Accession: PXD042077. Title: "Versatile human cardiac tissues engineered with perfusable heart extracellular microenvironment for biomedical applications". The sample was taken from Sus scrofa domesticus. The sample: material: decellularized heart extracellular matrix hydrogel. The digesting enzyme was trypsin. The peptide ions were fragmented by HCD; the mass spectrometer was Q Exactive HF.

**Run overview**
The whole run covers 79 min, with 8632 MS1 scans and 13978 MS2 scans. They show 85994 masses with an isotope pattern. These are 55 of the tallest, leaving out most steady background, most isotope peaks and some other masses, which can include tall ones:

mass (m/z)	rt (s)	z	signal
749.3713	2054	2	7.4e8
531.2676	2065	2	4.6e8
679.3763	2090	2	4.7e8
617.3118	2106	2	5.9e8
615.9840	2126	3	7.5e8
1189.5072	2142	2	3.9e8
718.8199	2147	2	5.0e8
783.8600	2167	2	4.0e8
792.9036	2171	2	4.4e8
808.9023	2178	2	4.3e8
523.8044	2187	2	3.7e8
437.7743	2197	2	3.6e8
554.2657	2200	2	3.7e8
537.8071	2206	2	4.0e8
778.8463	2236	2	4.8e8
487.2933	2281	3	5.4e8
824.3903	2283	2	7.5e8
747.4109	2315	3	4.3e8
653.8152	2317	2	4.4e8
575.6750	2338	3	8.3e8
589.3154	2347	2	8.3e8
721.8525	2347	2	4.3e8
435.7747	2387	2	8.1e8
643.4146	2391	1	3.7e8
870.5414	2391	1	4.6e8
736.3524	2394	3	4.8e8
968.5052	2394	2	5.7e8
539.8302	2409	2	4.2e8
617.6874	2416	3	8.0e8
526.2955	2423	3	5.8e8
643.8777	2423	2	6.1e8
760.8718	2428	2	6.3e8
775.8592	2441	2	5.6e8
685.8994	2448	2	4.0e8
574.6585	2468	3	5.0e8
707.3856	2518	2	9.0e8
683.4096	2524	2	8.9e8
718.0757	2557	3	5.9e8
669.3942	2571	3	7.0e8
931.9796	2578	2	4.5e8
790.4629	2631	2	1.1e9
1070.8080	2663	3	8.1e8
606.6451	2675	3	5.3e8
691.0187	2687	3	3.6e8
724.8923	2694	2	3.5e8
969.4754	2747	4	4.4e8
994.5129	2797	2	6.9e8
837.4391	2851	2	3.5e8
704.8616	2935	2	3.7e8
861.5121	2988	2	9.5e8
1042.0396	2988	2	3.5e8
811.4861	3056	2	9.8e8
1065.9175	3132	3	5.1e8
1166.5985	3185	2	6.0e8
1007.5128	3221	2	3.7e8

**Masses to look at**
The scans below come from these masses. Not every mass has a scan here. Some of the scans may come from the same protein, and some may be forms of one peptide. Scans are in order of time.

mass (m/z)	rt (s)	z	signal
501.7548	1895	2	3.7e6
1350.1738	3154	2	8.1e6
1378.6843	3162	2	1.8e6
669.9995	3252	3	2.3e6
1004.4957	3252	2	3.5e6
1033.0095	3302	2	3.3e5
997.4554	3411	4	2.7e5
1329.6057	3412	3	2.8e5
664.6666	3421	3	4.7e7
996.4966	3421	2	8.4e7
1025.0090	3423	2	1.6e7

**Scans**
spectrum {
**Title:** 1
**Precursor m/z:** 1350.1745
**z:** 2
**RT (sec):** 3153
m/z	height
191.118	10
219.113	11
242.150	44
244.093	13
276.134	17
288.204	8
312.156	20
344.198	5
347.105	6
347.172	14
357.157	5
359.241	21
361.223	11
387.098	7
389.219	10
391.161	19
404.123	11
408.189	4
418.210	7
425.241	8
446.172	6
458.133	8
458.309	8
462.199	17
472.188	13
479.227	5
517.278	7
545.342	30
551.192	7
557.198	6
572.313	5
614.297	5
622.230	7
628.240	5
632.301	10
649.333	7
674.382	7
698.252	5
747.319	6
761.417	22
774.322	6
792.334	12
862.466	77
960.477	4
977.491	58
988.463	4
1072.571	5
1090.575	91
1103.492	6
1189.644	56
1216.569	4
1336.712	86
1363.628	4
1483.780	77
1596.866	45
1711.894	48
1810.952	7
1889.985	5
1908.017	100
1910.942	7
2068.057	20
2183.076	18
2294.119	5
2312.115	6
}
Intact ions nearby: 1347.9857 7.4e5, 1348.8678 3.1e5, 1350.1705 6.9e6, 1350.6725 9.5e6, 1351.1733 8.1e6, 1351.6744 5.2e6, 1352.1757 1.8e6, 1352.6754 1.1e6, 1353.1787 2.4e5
Candidates:
1. AVAFQDC[Carbamidomethyl]PVDLFFVLDTSESVALR, 0.99
Interpreted peaks:
internal-AF-CO	191.118
internal-AF	219.113
b_3	242.150
internal-QD	244.093
internal-FQ	276.134
y_2	288.204
internal-PVD	312.156
internal-AFQ	347.172
internal-C[Carbamidomethyl]PV	357.157
y_3	359.241
a_4	361.223
b_4	389.219
internal-FQD	391.161
internal-QDC[Carbamidomethyl]	404.123
internal-PVDL	425.241
y_4	458.309
internal-AFQD	462.199
internal-DC[Carbamidomethyl]PV	472.188
b_5	517.278
y_5	545.342
internal-FQDC[Carbamidomethyl]	551.192
internal-PVDLF	572.313
b_6-H2O	614.297
b_6	632.301
y_6	674.382
y_7	761.417
b_7-H2O	774.322
b_7	792.334
y_8	862.466
y_9	977.491
b_9	988.463
y_10-H2O	1072.571
y_10	1090.575
b_10	1103.492
y_11	1189.644
b_11	1216.569
y_12	1336.712
b_12	1363.628
y_13	1483.780
y_14	1596.866
y_15	1711.894
y_16	1810.952
y_17	1908.017
y_18	2068.057
y_19	2183.076
y_20-NH3	2294.119

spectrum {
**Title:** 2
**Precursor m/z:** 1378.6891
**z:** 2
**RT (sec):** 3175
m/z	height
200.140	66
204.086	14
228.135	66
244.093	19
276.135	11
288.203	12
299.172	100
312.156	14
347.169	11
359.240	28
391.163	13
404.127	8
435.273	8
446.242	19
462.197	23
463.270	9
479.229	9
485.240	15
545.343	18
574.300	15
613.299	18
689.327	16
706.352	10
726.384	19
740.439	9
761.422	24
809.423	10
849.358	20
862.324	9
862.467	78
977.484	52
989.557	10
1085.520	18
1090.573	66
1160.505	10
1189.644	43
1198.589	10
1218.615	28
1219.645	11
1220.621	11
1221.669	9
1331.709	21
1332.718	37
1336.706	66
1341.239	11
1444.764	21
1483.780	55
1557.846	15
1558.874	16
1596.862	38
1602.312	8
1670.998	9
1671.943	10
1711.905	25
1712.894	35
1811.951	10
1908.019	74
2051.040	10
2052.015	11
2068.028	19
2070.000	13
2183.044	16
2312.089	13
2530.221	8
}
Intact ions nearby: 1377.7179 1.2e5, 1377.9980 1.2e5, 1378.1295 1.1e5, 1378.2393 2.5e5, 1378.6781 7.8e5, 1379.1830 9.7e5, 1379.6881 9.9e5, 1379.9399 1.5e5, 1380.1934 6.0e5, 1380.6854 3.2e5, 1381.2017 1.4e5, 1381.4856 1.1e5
Compared with scan 1, this peptide measures about 57.03 Da heavier. Shared peaks include scan 1's y_11, y_12, y_13, y_14, y_15, y_17, y_18 and y_19. Shifted by that mass: that scan's b_3 to 299.172, b_4 to 446.242, b_5 to 574.300, b_6 to 689.327, b_7 to 849.358.
Candidates:
1. [Carbamidomethyl]-AVAFQDC[Carbamidomethyl]PVDLFFVLDTSESVALR, 0.75
Interpreted peaks:
a_2	200.140
b_2	228.135
internal-QD	244.093
internal-FQ	276.135
y_2	288.203
b_3	299.172
internal-PVD	312.156
internal-AFQ	347.169
y_3	359.240
internal-FQD	391.163
internal-QDC[Carbamidomethyl]	404.127
b_4	446.242
internal-AFQD	462.197
y_5	545.343
b_5	574.300
b_6	689.327
y_7	761.422
b_7	849.358
y_8	862.467
y_9	977.484
y_10	1090.573
b_10	1160.505
y_11	1189.644
y_12	1336.706
y_13	1483.780
y_14	1596.862
y_15	1711.905
y_17	1908.019
y_18-NH3	2051.040
y_18	2068.028
y_19	2183.044

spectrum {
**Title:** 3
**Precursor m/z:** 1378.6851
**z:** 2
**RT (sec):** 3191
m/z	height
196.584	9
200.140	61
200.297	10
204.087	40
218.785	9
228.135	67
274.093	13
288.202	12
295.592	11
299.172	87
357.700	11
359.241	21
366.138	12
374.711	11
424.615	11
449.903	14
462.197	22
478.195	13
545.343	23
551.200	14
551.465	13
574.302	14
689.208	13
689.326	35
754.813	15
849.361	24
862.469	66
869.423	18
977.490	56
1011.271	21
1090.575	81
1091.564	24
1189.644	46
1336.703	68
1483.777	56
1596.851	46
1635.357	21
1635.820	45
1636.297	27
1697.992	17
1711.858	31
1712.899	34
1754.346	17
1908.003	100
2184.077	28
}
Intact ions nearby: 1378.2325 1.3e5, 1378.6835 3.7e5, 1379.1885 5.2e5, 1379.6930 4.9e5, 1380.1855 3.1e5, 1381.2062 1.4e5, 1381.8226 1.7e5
Against scan 1, the neutral mass is about 57.02 Da heavier. Shared peaks include that scan's y_8, y_9, y_10, y_11, y_12, y_13, y_14 and y_17. Shifted by that mass: scan 1's b_3 to 299.172, b_5 to 574.302, b_6 to 689.326, b_7 to 849.361.
Candidates:
1. [Carbamidomethyl]-AVAFQDC[Carbamidomethyl]PVDLFFVLDTSESVALR, 0.75
Interpreted peaks:
a_2	200.140
b_2	228.135
y_2	288.202
b_3	299.172
y_3	359.241
internal-AFQD	462.197
y_5	545.343
b_5	574.302
b_6	689.326
b_7	849.361
y_8	862.469
y_9	977.490
y_10	1090.575
y_11	1189.644
y_12	1336.703
y_13	1483.777
y_14	1596.851
y_17	1908.003

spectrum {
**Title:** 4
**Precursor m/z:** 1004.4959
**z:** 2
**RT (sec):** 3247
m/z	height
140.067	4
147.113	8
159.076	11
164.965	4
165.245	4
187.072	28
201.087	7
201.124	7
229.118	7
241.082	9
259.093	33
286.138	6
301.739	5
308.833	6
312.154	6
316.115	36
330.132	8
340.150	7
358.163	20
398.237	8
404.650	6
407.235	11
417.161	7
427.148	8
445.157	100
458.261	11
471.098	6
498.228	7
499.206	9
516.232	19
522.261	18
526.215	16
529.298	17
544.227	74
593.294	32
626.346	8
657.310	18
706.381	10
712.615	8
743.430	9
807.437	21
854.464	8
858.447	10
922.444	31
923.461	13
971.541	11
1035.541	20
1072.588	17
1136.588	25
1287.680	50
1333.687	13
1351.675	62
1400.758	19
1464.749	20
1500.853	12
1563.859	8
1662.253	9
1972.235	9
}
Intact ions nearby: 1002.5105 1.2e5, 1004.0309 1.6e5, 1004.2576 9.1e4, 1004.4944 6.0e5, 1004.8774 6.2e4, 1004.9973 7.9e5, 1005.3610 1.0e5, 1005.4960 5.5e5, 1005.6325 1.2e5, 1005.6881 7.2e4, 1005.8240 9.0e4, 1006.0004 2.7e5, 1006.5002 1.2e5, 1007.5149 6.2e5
Candidates:
1. DAEEVISQTIDTIADM[Oxidation]IK, 0.99
Interpreted peaks:
y_1	147.113
a_2	159.076
b_2	187.072
internal-AE	201.087
internal-IS	201.124
internal-EV	229.118
internal-EE-H2O	241.082
internal-EE	259.093
b_3	316.115
internal-AEE	330.132
internal-EEV-H2O	340.150
internal-EEV	358.163
y_3	407.235
a_4	417.161
b_4-H2O	427.148
b_4	445.157
y_4-CH4SO	458.261
a_5	516.232
y_4	522.261
b_5-H2O	526.215
y_5-CH4SO	529.298
b_5	544.227
y_5	593.294
b_6	657.310
y_6	706.381
y_7-CH4SO	743.430
y_7	807.437
y_9-CH4SO	971.541
y_9	1035.541
y_10-CH4SO	1072.588
y_10	1136.588
y_12-CH4SO	1287.680
y_12	1351.675
y_13-CH4SO	1400.758
y_13	1464.749

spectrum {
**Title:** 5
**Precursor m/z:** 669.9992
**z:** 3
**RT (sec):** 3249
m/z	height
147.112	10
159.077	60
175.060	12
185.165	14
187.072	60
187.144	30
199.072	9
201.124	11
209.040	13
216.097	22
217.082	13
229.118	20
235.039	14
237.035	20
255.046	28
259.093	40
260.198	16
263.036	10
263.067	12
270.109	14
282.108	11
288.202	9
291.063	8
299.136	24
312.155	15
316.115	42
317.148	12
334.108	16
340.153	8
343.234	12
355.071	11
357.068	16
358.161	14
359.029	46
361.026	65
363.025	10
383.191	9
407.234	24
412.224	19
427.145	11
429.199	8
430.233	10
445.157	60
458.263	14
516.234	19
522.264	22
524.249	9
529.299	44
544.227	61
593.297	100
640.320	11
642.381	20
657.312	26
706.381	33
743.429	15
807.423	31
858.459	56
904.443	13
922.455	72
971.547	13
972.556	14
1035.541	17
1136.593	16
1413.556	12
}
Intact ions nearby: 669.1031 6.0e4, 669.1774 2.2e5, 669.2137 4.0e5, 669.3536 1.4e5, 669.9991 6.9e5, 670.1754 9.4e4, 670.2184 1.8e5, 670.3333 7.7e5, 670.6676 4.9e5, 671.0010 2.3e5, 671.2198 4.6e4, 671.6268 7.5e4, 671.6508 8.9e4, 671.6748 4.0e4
The same neutral mass as scan 4, at another charge and at about the same time. Recurring here: scan 4's y_1, y_3, y_4, y_5, y_6, y_7, y_9 and y_10.
Candidates:
1. DAEEVISQTIDTIADM[Oxidation]IK, 0.99
Interpreted peaks:
y_1	147.112
a_2	159.077
b_2	187.072
internal-DT-H2O	199.072
internal-IS	201.124
internal-SQ	216.097
internal-DT	217.082
internal-EV	229.118
internal-EE	259.093
y_2	260.198
internal-SQT-H2O	299.136
b_3	316.115
internal-SQT	317.148
internal-ADM[Oxidation]	334.108
internal-EEV-H2O	340.153
y_3-CH4SO	343.234
internal-EEV	358.161
y_3	407.234
b_4-H2O	427.145
internal-AEEV	429.199
internal-ISQT	430.233
b_4	445.157
y_4-CH4SO	458.263
a_5	516.234
y_4	522.264
y_5-CH4SO	529.299
b_5	544.227
y_5	593.297
y_6-CH4SO	642.381
b_6	657.312
y_6	706.381
y_7-CH4SO	743.429
y_7	807.423
y_8-CH4SO	858.459
y_8-H2O	904.443
y_8	922.455
y_9-CH4SO	971.547
y_9-CH4SO 13C	972.556
y_9	1035.541
y_10	1136.593

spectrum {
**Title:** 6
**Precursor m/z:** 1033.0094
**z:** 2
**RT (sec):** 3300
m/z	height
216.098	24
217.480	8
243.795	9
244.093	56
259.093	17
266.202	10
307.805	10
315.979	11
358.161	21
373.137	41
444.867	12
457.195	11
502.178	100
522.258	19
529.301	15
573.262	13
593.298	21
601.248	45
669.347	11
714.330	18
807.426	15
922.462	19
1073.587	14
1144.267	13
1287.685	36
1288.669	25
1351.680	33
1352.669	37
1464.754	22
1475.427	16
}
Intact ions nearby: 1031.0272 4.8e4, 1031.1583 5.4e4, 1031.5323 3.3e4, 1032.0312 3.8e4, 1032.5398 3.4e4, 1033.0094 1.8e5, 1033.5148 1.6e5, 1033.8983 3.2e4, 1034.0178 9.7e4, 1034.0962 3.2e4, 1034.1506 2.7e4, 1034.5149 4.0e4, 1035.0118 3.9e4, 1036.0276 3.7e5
Against scan 4, this peptide measures about 57.03 Da heavier. Recurring here: scan 4's y_4, y_5, y_7, y_12 and y_13. Shifted by that mass: that scan's b_2 to 244.093, b_3 to 373.137, b_4 to 502.178, b_5 to 601.248, b_6 to 714.330.
Candidates:
1. [Carbamidomethyl]-DAEEVISQTIDTIADM[Oxidation]IK, 0.75
Interpreted peaks:
a_2	216.098
b_2	244.093
internal-EE	259.093
internal-EEV	358.161
b_3	373.137
b_4	502.178
y_4	522.258
y_5-CH4SO	529.301
y_5	593.298
b_5	601.248
b_6	714.330
y_7	807.426
y_8	922.462
y_12-CH4SO	1287.685
y_12	1351.680
y_13	1464.754

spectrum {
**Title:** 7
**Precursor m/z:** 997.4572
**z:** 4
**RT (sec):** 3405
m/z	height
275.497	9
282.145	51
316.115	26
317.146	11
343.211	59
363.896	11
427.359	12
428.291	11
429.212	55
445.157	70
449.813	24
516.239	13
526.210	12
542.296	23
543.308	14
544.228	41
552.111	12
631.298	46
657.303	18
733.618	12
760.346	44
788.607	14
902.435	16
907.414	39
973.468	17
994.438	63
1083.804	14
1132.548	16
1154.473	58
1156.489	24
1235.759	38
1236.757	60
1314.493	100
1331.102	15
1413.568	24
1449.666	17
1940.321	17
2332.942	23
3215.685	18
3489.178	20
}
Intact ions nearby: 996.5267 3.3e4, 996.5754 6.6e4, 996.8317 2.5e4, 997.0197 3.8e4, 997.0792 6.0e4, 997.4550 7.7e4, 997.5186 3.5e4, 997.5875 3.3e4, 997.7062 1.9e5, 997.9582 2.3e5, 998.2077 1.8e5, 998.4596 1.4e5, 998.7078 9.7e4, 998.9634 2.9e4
Compared with scan 4, the neutral mass is about 1978.82 Da heavier. Recurring here: that scan's b_3, b_4, b_5 and b_6.
Candidates:
1. DAEEVISQTIDTIADM[Oxidation]IKNNVEQVC[Carbamidomethyl]C[Carbamidomethyl]SFEC[Carbamidomethyl]QPAR, 0.90
Interpreted peaks:
b_3	316.115
internal-SQT	317.146
y_3	343.211
b_4	445.157
b_5-H2O	526.210
b_5	544.228
y_5	631.298
b_6	657.303
y_6	760.346
y_7	907.414
y_8	994.438
y_9	1154.473
y_10	1314.493
y_11	1413.568

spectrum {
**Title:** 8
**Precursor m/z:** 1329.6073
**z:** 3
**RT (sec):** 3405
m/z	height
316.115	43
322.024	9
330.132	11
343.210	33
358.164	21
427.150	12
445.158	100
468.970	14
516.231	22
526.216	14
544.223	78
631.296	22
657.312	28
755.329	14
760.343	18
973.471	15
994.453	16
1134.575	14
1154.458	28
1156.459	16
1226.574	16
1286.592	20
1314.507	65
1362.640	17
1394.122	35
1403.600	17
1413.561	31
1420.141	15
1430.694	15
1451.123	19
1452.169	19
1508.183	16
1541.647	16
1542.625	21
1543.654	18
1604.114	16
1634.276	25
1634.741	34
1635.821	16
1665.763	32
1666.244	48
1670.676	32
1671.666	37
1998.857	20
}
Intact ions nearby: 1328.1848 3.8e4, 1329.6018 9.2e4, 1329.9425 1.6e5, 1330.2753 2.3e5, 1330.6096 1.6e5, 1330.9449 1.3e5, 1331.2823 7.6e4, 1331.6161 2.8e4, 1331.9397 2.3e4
Same neutral mass as scan 7, in a different charge state and at about the same time. Shared peaks include scan 7's b_6, y_3, y_5, y_6, y_8, y_9, y_10 and y_11.
Candidates:
1. DAEEVISQTIDTIADM[Oxidation]IKNNVEQVC[Carbamidomethyl]C[Carbamidomethyl]SFEC[Carbamidomethyl]QPAR, 0.90
Interpreted peaks:
b_3	316.115
internal-AEE	330.132
y_3	343.210
internal-EEV	358.164
b_4-H2O	427.150
b_4	445.158
a_5	516.231
b_5-H2O	526.216
b_5	544.223
y_5	631.296
b_6	657.312
y_6	760.343
y_8	994.453
y_9	1154.458
y_10	1314.507
y_11	1413.561
y_24^2	1451.123
y_12	1541.647
y_28^2	1665.763
y_13	1670.676
y_13 13C	1671.666

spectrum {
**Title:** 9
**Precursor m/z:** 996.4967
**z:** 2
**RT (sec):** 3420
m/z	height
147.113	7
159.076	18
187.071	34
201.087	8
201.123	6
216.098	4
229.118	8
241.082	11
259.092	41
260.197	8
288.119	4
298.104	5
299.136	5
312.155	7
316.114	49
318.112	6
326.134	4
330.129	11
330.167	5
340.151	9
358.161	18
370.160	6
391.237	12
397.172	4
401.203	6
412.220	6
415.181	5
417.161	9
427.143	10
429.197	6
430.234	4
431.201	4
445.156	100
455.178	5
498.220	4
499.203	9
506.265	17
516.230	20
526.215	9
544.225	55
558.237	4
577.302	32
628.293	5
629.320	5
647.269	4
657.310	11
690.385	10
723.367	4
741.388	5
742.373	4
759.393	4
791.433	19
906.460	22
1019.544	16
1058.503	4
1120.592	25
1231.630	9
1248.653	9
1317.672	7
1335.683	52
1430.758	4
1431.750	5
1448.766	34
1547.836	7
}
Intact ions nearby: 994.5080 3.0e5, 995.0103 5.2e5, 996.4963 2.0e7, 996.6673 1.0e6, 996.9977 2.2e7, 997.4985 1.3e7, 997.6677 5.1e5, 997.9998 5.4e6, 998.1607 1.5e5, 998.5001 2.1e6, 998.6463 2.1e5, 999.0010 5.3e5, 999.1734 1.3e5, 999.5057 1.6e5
Relative to scan 5, the neutral mass is about 16.00 Da lighter. Recurring here: scan 5's b_2, b_3, b_4, b_5, b_6, y_1 and y_2. Moved by the same mass: that scan's y_3 to 391.237, y_4 to 506.265, y_5 to 577.302, y_6 to 690.385, y_7 to 791.433.
Candidates:
1. DAEEVISQTIDTIADMIK, 0.99
Interpreted peaks:
y_1	147.113
a_2	159.076
b_2	187.071
internal-AE	201.087
internal-IS	201.123
internal-SQ	216.098
internal-EV	229.118
internal-EE-H2O	241.082
internal-EE	259.092
y_2	260.197
a_3	288.119
b_3-H2O	298.104
internal-TID-H2O	312.155
b_3	316.114
internal-ADM	318.112
internal-AEE	330.129
internal-TID	330.167
internal-EEV-H2O	340.151
internal-EEV	358.161
y_3	391.237
internal-DTIA	401.203
a_4	417.161
b_4-H2O	427.143
internal-AEEV	429.197
b_4	445.156
y_4	506.265
a_5	516.230
b_5-H2O	526.215
b_5	544.225
y_5	577.302
b_6	657.310
y_6	690.385
y_7	791.433
y_8	906.460
y_9	1019.544
y_10	1120.592
y_11-NH3	1231.630
y_11	1248.653
y_12-H2O	1317.672
y_12	1335.683
y_13-H2O	1430.758
y_13-NH3	1431.750
y_13	1448.766
y_14	1547.836

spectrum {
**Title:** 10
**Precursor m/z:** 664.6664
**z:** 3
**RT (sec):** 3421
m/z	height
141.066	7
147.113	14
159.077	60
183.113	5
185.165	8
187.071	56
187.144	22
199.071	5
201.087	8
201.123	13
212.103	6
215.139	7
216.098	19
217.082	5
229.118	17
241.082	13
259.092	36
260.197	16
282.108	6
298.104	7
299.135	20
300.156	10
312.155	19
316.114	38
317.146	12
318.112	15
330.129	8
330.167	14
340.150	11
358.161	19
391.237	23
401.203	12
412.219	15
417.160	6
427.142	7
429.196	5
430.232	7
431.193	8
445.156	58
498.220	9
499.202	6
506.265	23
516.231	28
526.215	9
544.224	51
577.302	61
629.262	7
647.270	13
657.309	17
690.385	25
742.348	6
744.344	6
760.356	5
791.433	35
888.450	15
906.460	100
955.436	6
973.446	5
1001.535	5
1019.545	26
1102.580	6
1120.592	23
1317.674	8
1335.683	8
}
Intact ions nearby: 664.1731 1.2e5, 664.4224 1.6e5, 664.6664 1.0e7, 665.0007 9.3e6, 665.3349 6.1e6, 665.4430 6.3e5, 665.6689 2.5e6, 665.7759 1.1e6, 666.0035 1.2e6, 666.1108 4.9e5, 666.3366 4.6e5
The same neutral mass as scan 9, in a different charge state and at about the same time. Recurring here: that scan's y_4, y_5, y_6, y_7, y_8, y_9, y_10 and y_12.
Candidates:
1. DAEEVISQTIDTIADMIK, 0.99
Interpreted peaks:
y_1	147.113
a_2	159.077
internal-IS-H2O	183.113
b_2	187.071
internal-TI-CO	187.144
internal-DT-H2O	199.071
internal-AE	201.087
internal-IS	201.123
internal-TI	215.139
internal-SQ	216.098
internal-DT	217.082
internal-EV	229.118
internal-EE-H2O	241.082
internal-EE	259.092
y_2	260.197
b_3-H2O	298.104
internal-SQT-H2O	299.135
internal-IAD	300.156
internal-TID-H2O	312.155
b_3	316.114
internal-SQT	317.146
internal-ADM	318.112
internal-AEE	330.129
internal-TID	330.167
internal-EEV-H2O	340.150
internal-EEV	358.161
y_3	391.237
internal-DTIA	401.203
a_4	417.160
b_4-H2O	427.142
internal-AEEV	429.196
internal-ISQT	430.232
internal-IADM	431.193
b_4	445.156
y_4	506.265
a_5	516.231
b_5-H2O	526.215
b_5	544.224
y_5	577.302
b_6	657.309
y_6	690.385
b_7	744.344
y_7	791.433
y_8-H2O	888.450
y_8	906.460
b_9-H2O	955.436
b_9	973.446
y_9-H2O	1001.535
y_9	1019.545
y_10-H2O	1102.580
y_10	1120.592
y_12-H2O	1317.674
y_12	1335.683

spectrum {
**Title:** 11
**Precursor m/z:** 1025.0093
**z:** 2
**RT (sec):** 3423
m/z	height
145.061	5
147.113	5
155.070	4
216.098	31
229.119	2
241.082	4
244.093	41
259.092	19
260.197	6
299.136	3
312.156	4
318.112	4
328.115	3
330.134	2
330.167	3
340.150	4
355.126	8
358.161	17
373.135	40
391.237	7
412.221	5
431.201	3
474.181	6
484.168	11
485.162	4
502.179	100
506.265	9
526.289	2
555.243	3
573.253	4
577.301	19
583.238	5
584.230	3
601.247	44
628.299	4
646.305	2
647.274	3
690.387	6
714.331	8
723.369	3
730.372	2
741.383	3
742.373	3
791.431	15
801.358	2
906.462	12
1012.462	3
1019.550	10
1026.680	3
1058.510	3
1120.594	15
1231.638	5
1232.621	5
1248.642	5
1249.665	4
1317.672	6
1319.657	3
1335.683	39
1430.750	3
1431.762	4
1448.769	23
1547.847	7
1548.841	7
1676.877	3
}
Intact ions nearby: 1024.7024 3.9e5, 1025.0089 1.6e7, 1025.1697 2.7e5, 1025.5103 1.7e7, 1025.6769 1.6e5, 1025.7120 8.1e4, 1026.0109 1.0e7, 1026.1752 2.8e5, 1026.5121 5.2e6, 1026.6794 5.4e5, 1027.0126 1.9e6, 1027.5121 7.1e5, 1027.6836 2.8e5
Compared with scan 9, this peptide measures about 57.03 Da heavier. The peaks in common include that scan's y_7, y_8, y_9, y_10, y_11, y_12, y_13 and y_14. Moved by the same mass: scan 9's b_2 to 244.093, b_3 to 373.135, b_4 to 502.179, b_5 to 601.247, b_6 to 714.331.
Candidates:
1. [Carbamidomethyl]-DAEEVISQTIDTIADMIK, 0.70
Interpreted peaks:
a_1	145.061
y_1	147.113
a_2	216.098
internal-EV	229.119
internal-EE-H2O	241.082
b_2	244.093
internal-EE	259.092
y_2	260.197
internal-TID-H2O	312.156
internal-ADM	318.112
internal-TID	330.167
internal-EEV-H2O	340.150
b_3-H2O	355.126
internal-EEV	358.161
b_3	373.135
y_3	391.237
a_4	474.181
b_4-H2O	484.168
b_4	502.179
y_4	506.265
a_5	573.253
y_5	577.301
b_5-H2O	583.238
b_5	601.247
y_6	690.387
b_6	714.331
y_7	791.431
b_7	801.358
y_8	906.462
b_9-H2O	1012.462
y_9	1019.550
y_10	1120.594
y_11	1248.642
y_12-H2O	1317.672
y_12	1335.683
y_13-H2O	1430.750
y_13-H2O 13C	1431.762
y_13	1448.769
y_14	1547.847
y_14 13C	1548.841
y_15	1676.877

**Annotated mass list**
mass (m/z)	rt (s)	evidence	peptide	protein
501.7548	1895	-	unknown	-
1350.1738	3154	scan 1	AVAFQDC[Carbamidomethyl]PVDLFFVLDTSESVALR	Collagen alpha-1(VI) chain (A0A480QX91)
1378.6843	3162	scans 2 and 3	[Carbamidomethyl]-AVAFQDC[Carbamidomethyl]PVDLFFVLDTSESVALR (uncertain)	Collagen alpha-1(VI) chain (A0A480QX91), if the peptide is right
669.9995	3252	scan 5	DAEEVISQTIDTIADM[Oxidation]IK	a variant or close relative of Collagen alpha-1(VI) chain (A0A480QX91)
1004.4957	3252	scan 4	DAEEVISQTIDTIADM[Oxidation]IK	a variant or close relative of Collagen alpha-1(VI) chain (A0A480QX91)
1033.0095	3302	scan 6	[Carbamidomethyl]-DAEEVISQTIDTIADM[Oxidation]IK (uncertain)	a variant or close relative of Collagen alpha-1(VI) chain (A0A480QX91), if the peptide is right
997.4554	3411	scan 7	DAEEVISQTIDTIADM[Oxidation]IKNNVEQVC[Carbamidomethyl]C[Carbamidomethyl]SFEC[Carbamidomethyl]QPAR	a variant or close relative of Collagen alpha-1(VI) chain (A0A480QX91)
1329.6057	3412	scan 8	DAEEVISQTIDTIADM[Oxidation]IKNNVEQVC[Carbamidomethyl]C[Carbamidomethyl]SFEC[Carbamidomethyl]QPAR	a variant or close relative of Collagen alpha-1(VI) chain (A0A480QX91)
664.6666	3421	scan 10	DAEEVISQTIDTIADMIK	a variant or close relative of Collagen alpha-1(VI) chain (A0A480QX91)
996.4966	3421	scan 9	DAEEVISQTIDTIADMIK	a variant or close relative of Collagen alpha-1(VI) chain (A0A480QX91)
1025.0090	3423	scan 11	[Carbamidomethyl]-DAEEVISQTIDTIADMIK (uncertain)	a variant or close relative of Collagen alpha-1(VI) chain (A0A480QX91), if the peptide is right

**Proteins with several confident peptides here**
- Scans 1, 4, 5, 7, 8, 9 and 10: 3 peptides of Collagen alpha-1(VI) chain (A0A480QX91) or of its close relatives. Scans 2, 3, 6 and 11 may belong here too.